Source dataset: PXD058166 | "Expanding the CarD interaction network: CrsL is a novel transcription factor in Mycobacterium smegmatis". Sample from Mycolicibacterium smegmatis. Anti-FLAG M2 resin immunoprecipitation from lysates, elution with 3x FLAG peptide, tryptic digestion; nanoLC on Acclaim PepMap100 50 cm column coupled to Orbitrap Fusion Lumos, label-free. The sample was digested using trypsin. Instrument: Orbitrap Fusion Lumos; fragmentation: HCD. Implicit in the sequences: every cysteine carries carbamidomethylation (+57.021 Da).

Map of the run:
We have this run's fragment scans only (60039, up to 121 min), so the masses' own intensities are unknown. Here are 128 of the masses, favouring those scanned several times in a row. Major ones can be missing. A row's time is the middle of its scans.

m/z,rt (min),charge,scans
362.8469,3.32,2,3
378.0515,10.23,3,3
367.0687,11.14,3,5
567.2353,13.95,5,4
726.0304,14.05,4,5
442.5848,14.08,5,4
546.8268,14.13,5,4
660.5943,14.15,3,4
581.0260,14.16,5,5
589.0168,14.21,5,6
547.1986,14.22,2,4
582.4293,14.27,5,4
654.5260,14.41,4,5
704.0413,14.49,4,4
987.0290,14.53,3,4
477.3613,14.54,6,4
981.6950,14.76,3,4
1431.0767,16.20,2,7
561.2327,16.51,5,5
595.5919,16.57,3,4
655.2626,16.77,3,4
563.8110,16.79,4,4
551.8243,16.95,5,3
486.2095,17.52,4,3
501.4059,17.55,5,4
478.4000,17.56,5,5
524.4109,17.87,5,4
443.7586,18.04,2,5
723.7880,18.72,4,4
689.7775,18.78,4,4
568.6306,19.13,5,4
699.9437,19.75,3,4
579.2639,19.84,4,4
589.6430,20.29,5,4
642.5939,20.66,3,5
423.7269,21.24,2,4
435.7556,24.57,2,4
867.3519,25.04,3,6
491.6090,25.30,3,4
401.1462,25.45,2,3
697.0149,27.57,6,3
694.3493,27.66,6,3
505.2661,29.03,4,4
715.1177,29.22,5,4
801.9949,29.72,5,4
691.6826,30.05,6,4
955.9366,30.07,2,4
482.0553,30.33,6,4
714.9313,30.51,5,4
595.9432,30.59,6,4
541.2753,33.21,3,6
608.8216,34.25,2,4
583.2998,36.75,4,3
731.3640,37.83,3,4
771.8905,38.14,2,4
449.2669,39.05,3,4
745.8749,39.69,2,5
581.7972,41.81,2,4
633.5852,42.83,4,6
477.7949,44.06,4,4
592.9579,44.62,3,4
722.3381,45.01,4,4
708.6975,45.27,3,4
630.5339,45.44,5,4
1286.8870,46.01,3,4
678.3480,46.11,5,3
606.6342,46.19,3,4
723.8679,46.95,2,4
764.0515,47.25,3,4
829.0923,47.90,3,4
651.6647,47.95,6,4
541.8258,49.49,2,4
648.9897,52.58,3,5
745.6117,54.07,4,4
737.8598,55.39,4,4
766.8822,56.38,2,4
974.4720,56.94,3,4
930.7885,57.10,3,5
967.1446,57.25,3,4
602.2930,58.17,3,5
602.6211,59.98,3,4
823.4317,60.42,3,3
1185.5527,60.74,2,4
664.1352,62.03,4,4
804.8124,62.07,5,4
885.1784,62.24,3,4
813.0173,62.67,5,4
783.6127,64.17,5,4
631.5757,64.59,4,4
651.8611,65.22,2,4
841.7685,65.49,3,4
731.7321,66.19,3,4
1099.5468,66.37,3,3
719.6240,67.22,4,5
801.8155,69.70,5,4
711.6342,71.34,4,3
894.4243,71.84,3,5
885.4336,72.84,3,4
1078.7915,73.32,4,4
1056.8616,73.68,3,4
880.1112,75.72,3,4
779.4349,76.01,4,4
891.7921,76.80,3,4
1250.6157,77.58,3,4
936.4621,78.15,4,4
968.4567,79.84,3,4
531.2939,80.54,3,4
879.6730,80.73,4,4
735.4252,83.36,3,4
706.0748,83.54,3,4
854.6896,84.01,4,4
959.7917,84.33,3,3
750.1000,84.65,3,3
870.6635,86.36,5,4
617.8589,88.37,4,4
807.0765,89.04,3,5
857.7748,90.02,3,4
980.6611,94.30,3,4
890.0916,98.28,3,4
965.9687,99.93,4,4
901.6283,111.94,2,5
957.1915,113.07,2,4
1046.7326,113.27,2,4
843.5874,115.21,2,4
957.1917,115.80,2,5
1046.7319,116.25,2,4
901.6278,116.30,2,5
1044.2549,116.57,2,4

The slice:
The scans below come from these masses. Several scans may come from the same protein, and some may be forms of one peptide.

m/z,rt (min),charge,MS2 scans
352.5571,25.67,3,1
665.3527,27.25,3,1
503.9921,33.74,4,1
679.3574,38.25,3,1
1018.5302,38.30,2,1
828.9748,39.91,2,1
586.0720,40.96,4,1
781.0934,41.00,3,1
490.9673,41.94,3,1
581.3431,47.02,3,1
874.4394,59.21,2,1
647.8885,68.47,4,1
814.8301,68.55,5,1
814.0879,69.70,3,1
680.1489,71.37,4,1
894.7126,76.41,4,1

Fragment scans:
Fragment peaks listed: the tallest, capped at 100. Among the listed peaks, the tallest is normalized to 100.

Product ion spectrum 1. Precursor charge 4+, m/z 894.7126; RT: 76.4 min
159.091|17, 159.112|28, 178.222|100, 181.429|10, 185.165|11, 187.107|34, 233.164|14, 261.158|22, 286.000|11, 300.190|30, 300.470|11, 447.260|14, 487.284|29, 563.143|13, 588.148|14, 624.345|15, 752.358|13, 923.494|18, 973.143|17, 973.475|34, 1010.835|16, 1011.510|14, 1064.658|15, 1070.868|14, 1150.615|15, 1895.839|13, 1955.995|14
Peak identities: y5 = 487.284; y6 = 624.345; y9 = 923.494; y11 = 1150.615; y26 3+ = 973.143; y27 3+ = 1010.835; b2 = 187.107; b3 = 300.190; b4 = 447.260; a2 = 159.112; int LF-CO = 233.164; int LF = 261.158; imm. W = 159.091; y26 3+ isotope = 973.475
Plausible peptides:
1. SVLFVIPWGTHWIIGTTDTDWNLDLAHPAATK	good, 90%
From: Glycerol-3-phosphate dehydrogenase (MSMEG_1736, A0QT70)

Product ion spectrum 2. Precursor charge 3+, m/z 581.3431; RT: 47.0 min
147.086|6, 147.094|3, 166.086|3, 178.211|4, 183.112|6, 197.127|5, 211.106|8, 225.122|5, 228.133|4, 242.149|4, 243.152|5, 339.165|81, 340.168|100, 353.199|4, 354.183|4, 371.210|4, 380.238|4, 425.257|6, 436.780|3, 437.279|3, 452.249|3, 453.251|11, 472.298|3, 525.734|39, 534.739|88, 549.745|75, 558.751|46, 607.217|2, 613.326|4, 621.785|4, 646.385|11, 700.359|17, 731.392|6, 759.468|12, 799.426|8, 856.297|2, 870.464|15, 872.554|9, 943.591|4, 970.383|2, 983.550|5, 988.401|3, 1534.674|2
Peak identities: y5 = 646.385; y6 = 759.468; y6 2+ = 380.238; y7 = 872.554; y7 2+ = 436.780; y8 = 943.591; y8 2+ = 472.298; b6 = 700.359; b7 = 799.426; b8 = 870.464; b9 = 983.550; y7 2+ isotope = 437.279
Plausible peptides:
1. DRIVSEVAIILRTEK	good, 90%
From: Glycerol-3-phosphate dehydrogenase (MSMEG_1736, A0QT70)

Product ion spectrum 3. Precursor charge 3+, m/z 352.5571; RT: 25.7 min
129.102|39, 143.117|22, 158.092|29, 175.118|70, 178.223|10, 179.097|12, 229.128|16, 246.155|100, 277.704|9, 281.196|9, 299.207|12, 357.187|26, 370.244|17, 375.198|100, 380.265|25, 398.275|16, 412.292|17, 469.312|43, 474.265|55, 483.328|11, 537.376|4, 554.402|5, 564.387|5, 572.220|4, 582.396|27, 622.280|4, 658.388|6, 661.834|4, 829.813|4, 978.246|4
Peak identities: y1 = 175.118; y2 = 246.155; y3 = 375.198; y4 = 474.265; y6 = 658.388; b3 = 299.207; b4 = 398.275; b5 = 469.312; b6 = 582.396; y1-NH3 = 158.092; y2-NH3 = 229.128; y3-H2O = 357.187; y3-H2O 2+ = 179.097; b3-H2O = 281.196; b4-H2O = 380.265; b6-H2O = 564.387; a2 = 143.117; a6 = 554.402; int LKVA = 412.292
Plausible peptides:
1. GLKVALVEAR	firm, 99%
From: Glycerol-3-phosphate dehydrogenase (MSMEG_1736, A0QT70)

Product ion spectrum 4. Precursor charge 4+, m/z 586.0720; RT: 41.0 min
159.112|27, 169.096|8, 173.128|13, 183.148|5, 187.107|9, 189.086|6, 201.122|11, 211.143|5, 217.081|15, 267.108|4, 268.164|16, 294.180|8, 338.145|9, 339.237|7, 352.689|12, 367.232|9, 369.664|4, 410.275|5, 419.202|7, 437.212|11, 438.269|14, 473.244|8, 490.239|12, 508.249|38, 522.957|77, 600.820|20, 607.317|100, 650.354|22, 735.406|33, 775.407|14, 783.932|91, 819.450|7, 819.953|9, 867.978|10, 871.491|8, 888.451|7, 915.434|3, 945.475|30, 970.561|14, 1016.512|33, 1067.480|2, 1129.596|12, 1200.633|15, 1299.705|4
Peak identities: y7 = 888.451; y8 = 945.475; y8 2+ = 473.244; y9 = 1016.512; y10 = 1129.596; y11 = 1200.633; y11 2+ = 600.820; y12 = 1299.705; y12 2+ = 650.354; y14 2+ = 735.406; y15 2+ = 783.932; y15 3+ = 522.957; y16 2+ = 819.450; y17 2+ = 867.978; b2 = 267.108; b3 = 338.145; b4 = 437.212; b5 = 508.249; b6 = 607.317; b7 2+ = 352.689; b8 = 775.407; b4-H2O = 419.202; b5-H2O = 490.239; int PA = 169.096; int AVP = 268.164; int VAVP = 367.232; int PGLVA = 438.269; y16 2+ isotope = 819.953
Plausible peptides:
1. EHAVAVPAPGLVAIAGGKYTTYR	firm, 98%
From: Glycerol-3-phosphate dehydrogenase (MSMEG_1736, A0QT70)

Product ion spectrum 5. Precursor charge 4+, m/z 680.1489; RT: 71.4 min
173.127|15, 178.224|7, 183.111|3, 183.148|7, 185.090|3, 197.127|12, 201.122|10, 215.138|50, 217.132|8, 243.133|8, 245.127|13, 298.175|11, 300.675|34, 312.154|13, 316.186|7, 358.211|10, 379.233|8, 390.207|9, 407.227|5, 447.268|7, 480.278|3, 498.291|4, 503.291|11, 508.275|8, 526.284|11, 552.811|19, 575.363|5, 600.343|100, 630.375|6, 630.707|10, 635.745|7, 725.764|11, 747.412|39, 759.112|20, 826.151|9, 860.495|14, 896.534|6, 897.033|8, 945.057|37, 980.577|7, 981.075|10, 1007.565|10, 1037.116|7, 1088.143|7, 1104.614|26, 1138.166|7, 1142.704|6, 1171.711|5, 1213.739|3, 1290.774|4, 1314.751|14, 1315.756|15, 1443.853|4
Peak identities: y3 = 390.207; y4 = 503.291; y5 = 600.343; y5 2+ = 300.675; y6 = 747.412; y7 = 860.495; y8 = 1007.565; y9 = 1104.614; y9 2+ = 552.811; y11 = 1314.751; y15 2+ = 896.534; y16 2+ = 945.057; y16 3+ = 630.375; y17 2+ = 980.577; y18 2+ = 1037.116; y20 2+ = 1138.166; y20 3+ = 759.112; b2 = 243.133; b3-H2O = 312.154; b5-H2O = 526.284; a2 = 215.138; int LS-CO = 173.127; int LS-H2O = 183.111; int LS = 201.122; int PF-CO = 217.132; int PF = 245.127; int LTT-H2O = 298.175; int LTT = 316.186; int LPF = 358.211; int PHLV = 447.268; int PHLVK = 575.363; y16 3+ isotope = 630.707; y15 2+ isotope = 897.033; y17 2+ isotope = 981.075; y11 isotope = 1315.756
Plausible peptides:
1. ELSLTTLAPHLVKPLPFLFPLTNR	firm, 99%
From: Glycerol-3-phosphate dehydrogenase (MSMEG_1736, A0QT70)

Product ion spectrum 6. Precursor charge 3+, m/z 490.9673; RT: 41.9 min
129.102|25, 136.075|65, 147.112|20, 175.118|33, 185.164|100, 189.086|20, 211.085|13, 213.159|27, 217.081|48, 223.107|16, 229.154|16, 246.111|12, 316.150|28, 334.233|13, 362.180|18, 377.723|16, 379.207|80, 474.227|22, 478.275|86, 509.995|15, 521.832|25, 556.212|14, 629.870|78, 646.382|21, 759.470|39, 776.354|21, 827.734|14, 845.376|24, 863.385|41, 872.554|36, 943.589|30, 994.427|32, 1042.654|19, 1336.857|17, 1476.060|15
Compared with scan 2, the neutral mass is about 271.13 Da lighter. The peaks in common include that scan's y5, y6, y7 and y8.
Peak identities: y1 = 147.112; y5 = 646.382; y6 = 759.470; y7 = 872.554; y8 = 943.589; y9 = 1042.654; y9 2+ = 521.832; y11 2+ = 629.870; b2 = 213.159; y1-H2O = 129.102; a2 = 185.164; int VSE = 316.150
Plausible peptides:
1. IVSEVAIILRTEK	firm, 99%
From: Glycerol-3-phosphate dehydrogenase (MSMEG_1736, A0QT70)
Probably co-isolated: FDRIDESMVFGR (3+, m/z 491.24): y1 = 175.118; y3 = 379.207; y4 = 478.275; b6 = 776.354; b7 = 863.385; b8 = 994.427

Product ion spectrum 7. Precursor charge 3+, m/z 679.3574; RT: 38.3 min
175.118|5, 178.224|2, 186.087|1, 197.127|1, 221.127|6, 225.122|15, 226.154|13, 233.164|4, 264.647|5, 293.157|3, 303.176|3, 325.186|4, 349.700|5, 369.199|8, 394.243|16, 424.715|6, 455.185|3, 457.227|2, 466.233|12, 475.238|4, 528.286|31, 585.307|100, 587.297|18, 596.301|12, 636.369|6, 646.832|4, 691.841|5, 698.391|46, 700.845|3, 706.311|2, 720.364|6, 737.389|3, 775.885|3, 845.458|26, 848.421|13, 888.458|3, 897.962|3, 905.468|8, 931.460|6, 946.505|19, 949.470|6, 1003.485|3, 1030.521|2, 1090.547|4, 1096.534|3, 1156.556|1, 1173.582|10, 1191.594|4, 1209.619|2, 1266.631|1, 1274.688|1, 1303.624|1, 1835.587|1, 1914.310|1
Peak identities: y1 = 175.118; y2 = 303.176; y4 = 528.286; y4 2+ = 264.647; y5 = 585.307; y5 2+ = 293.157; y6 = 698.391; y6 2+ = 349.700; y7 = 845.458; y8 = 946.505; y12 = 1303.624; y13 2+ = 700.845; b6 = 636.369; b9 = 905.468; b11 = 1090.547; b12 = 1191.594; b12 2+ = 596.301; y13-H2O 2+ = 691.841; y15-H2O 2+ = 775.885; b2-H2O = 225.122; b12-H2O = 1173.582; b12-H2O 2+ = 587.297; int GQ = 186.087; int VP = 197.127; int PK = 226.154; int PKPA = 394.243; int PGDGQ = 455.185
Plausible peptides:
1. [+42.0106]-TVPKPAPGDGQTFLGPQQR	firm, 99%
From: Glycerol-3-phosphate dehydrogenase (MSMEG_1736, A0QT70)

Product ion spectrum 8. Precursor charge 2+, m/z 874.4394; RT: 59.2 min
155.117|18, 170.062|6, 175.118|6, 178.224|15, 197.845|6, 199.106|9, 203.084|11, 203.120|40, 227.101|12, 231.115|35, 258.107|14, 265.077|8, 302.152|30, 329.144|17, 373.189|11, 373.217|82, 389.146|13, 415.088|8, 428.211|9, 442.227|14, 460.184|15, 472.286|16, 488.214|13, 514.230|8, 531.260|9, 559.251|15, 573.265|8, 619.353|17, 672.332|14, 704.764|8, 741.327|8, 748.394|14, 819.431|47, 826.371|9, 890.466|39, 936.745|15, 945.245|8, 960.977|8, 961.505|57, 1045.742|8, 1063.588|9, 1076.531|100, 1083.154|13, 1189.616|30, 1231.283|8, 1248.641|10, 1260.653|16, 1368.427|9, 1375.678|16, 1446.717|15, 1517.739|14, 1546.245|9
Peak identities: y1 = 175.118; y3 = 373.217; y4 = 472.286; y5 = 619.353; y6 = 748.394; y7 = 819.431; y8 = 890.466; y9 = 961.505; y10 = 1076.531; y11 = 1189.616; y12 = 1260.653; y13 = 1375.678; y14 = 1446.717; y15 = 1517.739; b2 = 231.115; b3 = 302.152; b4 = 373.189; b5 = 488.214; b6 = 559.251; b7 = 672.332; a2 = 203.120; a6 = 531.260; int PT = 199.106; int MA = 203.084; int AAD = 258.107; int AADA = 329.144; int MAAD = 389.146
Plausible peptides:
1. VMAADAIDAAAEFVPTR	firm, 99%
From: Glycerol-3-phosphate dehydrogenase (MSMEG_1736, A0QT70)

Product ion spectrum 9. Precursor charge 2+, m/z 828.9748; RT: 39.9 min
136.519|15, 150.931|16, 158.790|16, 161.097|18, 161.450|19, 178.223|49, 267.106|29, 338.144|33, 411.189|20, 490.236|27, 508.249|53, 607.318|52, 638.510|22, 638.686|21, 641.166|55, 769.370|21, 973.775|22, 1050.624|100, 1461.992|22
Compared with scan 4, the neutral mass is about 684.32 Da lighter. Shared peaks include scan 4's b2, b3, b5 and b6.
Peak identities: y12 = 1050.624; b2 = 267.106; b3 = 338.144; b5 = 508.249; b6 = 607.318; b5-H2O = 490.236
Plausible peptides:
1. EHAVAVPAPGLVAIAGGK	tentative, 60%
From: Glycerol-3-phosphate dehydrogenase (MSMEG_1736, A0QT70), if the peptide is right

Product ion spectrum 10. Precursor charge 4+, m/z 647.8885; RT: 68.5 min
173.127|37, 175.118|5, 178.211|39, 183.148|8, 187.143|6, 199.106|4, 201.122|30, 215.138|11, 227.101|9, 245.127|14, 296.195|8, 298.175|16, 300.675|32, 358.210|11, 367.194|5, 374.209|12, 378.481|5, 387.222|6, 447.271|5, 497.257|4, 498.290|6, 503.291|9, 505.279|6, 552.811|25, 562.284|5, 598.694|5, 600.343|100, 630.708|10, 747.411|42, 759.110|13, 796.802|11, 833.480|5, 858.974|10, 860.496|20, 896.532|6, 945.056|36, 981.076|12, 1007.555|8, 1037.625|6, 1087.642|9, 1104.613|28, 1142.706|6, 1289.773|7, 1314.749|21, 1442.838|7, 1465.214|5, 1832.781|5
Against scan 5, this peptide measures about 129.04 Da lighter. The peaks in common include that scan's y7, y8, y9, y9 2+, y11, y15 2+, y16 2+ and y20 3+.
Peak identities: y1 = 175.118; y4 = 503.291; y5 = 600.343; y5 2+ = 300.675; y6 = 747.411; y6 2+ = 374.209; y7 = 860.496; y8 = 1007.555; y9 = 1104.613; y9 2+ = 552.811; y11 = 1314.749; y12 = 1442.838; y15 2+ = 896.532; y16 2+ = 945.056; y19 2+ = 1087.642; y20 3+ = 759.110; y21 3+ = 796.802; b2 = 201.122; b3-H2O = 296.195; b5-H2O = 498.290; a2 = 173.127; int LT-CO = 187.143; int LT = 215.138; int PF = 245.127; int LPF = 358.210; int TTLA = 387.222; int PHLV = 447.271; int PFLF = 505.279
Plausible peptides:
1. LSLTTLAPHLVKPLPFLFPLTNR	firm, 99%
From: Glycerol-3-phosphate dehydrogenase (MSMEG_1736, A0QT70)

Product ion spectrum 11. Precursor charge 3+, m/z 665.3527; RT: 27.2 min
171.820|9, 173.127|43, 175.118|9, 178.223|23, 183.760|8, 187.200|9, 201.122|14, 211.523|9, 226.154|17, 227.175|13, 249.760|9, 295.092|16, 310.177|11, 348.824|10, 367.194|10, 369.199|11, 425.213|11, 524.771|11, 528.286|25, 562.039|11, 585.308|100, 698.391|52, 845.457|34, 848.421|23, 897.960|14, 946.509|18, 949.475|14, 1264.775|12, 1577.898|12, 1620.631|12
Against scan 7, the neutral mass is about 42.01 Da lighter. The peaks in common include that scan's y1, y4, y5, y6, y7 and y8.
Peak identities: y1 = 175.118; y4 = 528.286; y5 = 585.308; y6 = 698.391; y7 = 845.457; y8 = 946.509; b2 = 201.122; b11 2+ = 524.771; a2 = 173.127; int PK = 226.154
Plausible peptides:
1. TVPKPAPGDGQTFLGPQQR	good, 90%
From: Glycerol-3-phosphate dehydrogenase (MSMEG_1736, A0QT70)

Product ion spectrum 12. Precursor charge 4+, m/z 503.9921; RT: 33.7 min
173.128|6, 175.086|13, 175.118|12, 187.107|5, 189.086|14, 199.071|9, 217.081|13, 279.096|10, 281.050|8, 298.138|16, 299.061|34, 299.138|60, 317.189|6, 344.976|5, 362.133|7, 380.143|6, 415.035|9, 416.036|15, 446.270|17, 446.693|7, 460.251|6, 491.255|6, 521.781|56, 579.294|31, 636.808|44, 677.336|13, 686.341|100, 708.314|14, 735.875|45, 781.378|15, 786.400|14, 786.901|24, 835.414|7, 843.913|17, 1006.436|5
Peak identities: y1 = 175.118; y4 = 446.270; y9 2+ = 521.781; y10 2+ = 579.294; y11 2+ = 636.808; y12 2+ = 686.341; y13 2+ = 735.875; y14 2+ = 786.400; y15 2+ = 843.913; y12-H2O 2+ = 677.336; a2 = 299.138; int DT-CO = 189.086; int DT-H2O = 199.071; int DT = 217.081; int YD = 279.096; int YDT-H2O = 362.133; int YDT = 380.143; y14 2+ isotope = 786.901
Plausible peptides:
1. YYDTVVDDARHTMTVAR	firm, 99%
From: Glycerol-3-phosphate dehydrogenase (MSMEG_1736, A0QT70)

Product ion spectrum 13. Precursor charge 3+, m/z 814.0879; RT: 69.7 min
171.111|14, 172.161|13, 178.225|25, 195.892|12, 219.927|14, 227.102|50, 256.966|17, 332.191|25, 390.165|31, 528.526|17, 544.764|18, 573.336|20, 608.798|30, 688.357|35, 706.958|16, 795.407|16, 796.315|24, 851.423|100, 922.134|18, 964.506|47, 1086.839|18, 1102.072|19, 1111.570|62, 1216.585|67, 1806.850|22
Peak identities: y4 = 332.191; y6 = 573.336; y7 = 688.357; y8 = 851.423; y9 = 964.506; y10 = 1111.570; b8 2+ = 544.764; b10 = 1216.585; b10 2+ = 608.798; b13 2+ = 795.407; int VA = 171.111
Plausible peptides:
1. WWERPYVAAGIFLYDQLGGAK	good, 90%
From: Glycerol-3-phosphate dehydrogenase (MSMEG_1736, A0QT70)

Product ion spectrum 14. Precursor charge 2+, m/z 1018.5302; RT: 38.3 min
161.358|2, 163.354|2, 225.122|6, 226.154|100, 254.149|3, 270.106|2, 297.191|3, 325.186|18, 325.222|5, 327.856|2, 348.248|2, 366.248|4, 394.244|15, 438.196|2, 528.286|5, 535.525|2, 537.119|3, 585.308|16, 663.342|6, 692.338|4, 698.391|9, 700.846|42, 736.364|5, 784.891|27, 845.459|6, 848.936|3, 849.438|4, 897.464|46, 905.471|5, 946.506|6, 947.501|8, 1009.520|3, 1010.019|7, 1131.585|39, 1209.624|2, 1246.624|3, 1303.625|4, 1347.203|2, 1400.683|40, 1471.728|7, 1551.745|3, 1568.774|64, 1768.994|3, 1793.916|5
The same neutral mass as scan 7, at another charge and at about the same time. Shared peaks include scan 7's b9, y4, y5, y6, y7, y8, y12 and y13 2+.
Peak identities: y4 = 528.286; y5 = 585.308; y6 = 698.391; y7 = 845.459; y8 = 946.506; y10 = 1131.585; y12 = 1303.625; y13 = 1400.683; y13 2+ = 700.846; y14 = 1471.728; y14 2+ = 736.364; y15 = 1568.774; y15 2+ = 784.891; y16 2+ = 848.936; y17 = 1793.916; y17 2+ = 897.464; b9 = 905.471; y13-NH3 2+ = 692.338; y15-NH3 = 1551.745; b2-H2O = 225.122; parent-H2O 2+ = 1009.520; parent-NH3 2+ = 1010.019; int PK = 226.154; int PGD = 270.106; int KPA = 297.191; int VPK = 325.222; int PKPA = 394.244; int PAPGD = 438.196; y16 2+ isotope = 849.438
Plausible peptides:
1. [+42.0106]-TVPKPAPGDGQTFLGPQQR	firm, 99%
From: Glycerol-3-phosphate dehydrogenase (MSMEG_1736, A0QT70)

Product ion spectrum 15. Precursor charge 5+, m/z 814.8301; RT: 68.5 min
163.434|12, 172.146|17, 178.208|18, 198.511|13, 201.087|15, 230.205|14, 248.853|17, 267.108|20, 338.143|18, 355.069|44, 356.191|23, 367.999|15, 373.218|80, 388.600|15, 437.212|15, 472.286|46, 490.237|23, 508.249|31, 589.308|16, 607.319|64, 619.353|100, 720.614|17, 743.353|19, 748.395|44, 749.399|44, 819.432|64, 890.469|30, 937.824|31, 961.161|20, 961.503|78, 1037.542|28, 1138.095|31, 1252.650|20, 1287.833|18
Compared with scan 4, this peptide measures about 1728.86 Da heavier. Recurring here: scan 4's b2, b3, b4, b5 and b6.
Peak identities: y3 = 373.218; y4 = 472.286; y5 = 619.353; y6 = 748.395; y7 = 819.432; y8 = 890.469; y9 = 961.503; b2 = 267.108; b3 = 338.143; b4 = 437.212; b5 = 508.249; b6 = 607.319; b29 3+ = 961.161; y3-NH3 = 356.191; b5-H2O = 490.237; b6-H2O = 589.308; int AE = 201.087
Plausible peptides:
1. EHAVAVPAPGLVAIAGGKYTTYRVMAADAIDAAAEFVPTR	good, 90%
From: Glycerol-3-phosphate dehydrogenase (MSMEG_1736, A0QT70)

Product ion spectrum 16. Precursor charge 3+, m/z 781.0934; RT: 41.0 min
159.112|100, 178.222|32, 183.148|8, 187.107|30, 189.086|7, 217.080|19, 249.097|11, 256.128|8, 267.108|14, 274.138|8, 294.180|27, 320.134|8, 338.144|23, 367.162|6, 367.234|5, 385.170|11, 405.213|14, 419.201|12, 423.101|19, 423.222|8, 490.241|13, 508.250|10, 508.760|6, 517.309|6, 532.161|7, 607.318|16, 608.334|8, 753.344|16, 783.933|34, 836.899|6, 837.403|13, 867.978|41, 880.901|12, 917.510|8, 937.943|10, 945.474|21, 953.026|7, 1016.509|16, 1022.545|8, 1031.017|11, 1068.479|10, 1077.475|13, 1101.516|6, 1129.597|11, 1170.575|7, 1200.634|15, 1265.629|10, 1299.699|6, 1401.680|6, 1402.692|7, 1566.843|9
The same neutral mass as scan 4, at another charge and at about the same time. Shared peaks include scan 4's b6, y8, y9, y10, y11, y12, y15 2+ and y17 2+.
Peak identities: y8 = 945.474; y9 = 1016.509; y9 2+ = 508.760; y10 = 1129.597; y11 = 1200.634; y12 = 1299.699; y15 2+ = 783.933; y17 2+ = 867.978; y18 2+ = 917.510; y19 2+ = 953.026; b2 = 267.108; b3 = 338.144; b5 = 508.250; b6 = 607.318; b2-H2O = 249.097; b3-H2O = 320.134; b4-H2O = 419.201; b5-H2O = 490.241; int VAVP = 367.234
Plausible peptides:
1. EHAVAVPAPGLVAIAGGKYTTYR	firm, 99%
From: Glycerol-3-phosphate dehydrogenase (MSMEG_1736, A0QT70)

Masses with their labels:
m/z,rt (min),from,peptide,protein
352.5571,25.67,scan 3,GLKVALVEAR,Glycerol-3-phosphate dehydrogenase (A0QT70)
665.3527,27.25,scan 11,TVPKPAPGDGQTFLGPQQR,Glycerol-3-phosphate dehydrogenase (A0QT70)
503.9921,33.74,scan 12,YYDTVVDDARHTMTVAR,Glycerol-3-phosphate dehydrogenase (A0QT70)
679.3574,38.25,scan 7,[+42.0106]-TVPKPAPGDGQTFLGPQQR,Glycerol-3-phosphate dehydrogenase (A0QT70)
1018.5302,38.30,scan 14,[+42.0106]-TVPKPAPGDGQTFLGPQQR,Glycerol-3-phosphate dehydrogenase (A0QT70)
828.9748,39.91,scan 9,EHAVAVPAPGLVAIAGGK (uncertain),"Glycerol-3-phosphate dehydrogenase (A0QT70), if the peptide is right"
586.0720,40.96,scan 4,EHAVAVPAPGLVAIAGGKYTTYR,Glycerol-3-phosphate dehydrogenase (A0QT70)
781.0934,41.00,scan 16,EHAVAVPAPGLVAIAGGKYTTYR,Glycerol-3-phosphate dehydrogenase (A0QT70)
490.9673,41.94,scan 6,IVSEVAIILRTEK,Glycerol-3-phosphate dehydrogenase (A0QT70)
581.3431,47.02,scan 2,DRIVSEVAIILRTEK,Glycerol-3-phosphate dehydrogenase (A0QT70)
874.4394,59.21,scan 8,VMAADAIDAAAEFVPTR,Glycerol-3-phosphate dehydrogenase (A0QT70)
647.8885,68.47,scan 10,LSLTTLAPHLVKPLPFLFPLTNR,Glycerol-3-phosphate dehydrogenase (A0QT70)
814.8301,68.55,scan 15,EHAVAVPAPGLVAIAGGKYTTYRVMAADAIDAAAEFVPTR,Glycerol-3-phosphate dehydrogenase (A0QT70)
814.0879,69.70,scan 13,WWERPYVAAGIFLYDQLGGAK,Glycerol-3-phosphate dehydrogenase (A0QT70)
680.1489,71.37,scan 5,ELSLTTLAPHLVKPLPFLFPLTNR,Glycerol-3-phosphate dehydrogenase (A0QT70)
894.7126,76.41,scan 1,SVLFVIPWGTHWIIGTTDTDWNLDLAHPAATK,Glycerol-3-phosphate dehydrogenase (A0QT70)

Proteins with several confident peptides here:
- Scans 1, 2, 3, 4, 5, 6, 7, 8, 10, 11, 12, 13, 14, 15 and 16: 12 peptides of Glycerol-3-phosphate dehydrogenase (MSMEG_1736, A0QT70). These scans cover residues 2-20, 54-63, 100-144, 175-191, 273-319 and 366-405 of its 581 residues. Scan 9 may belong here too.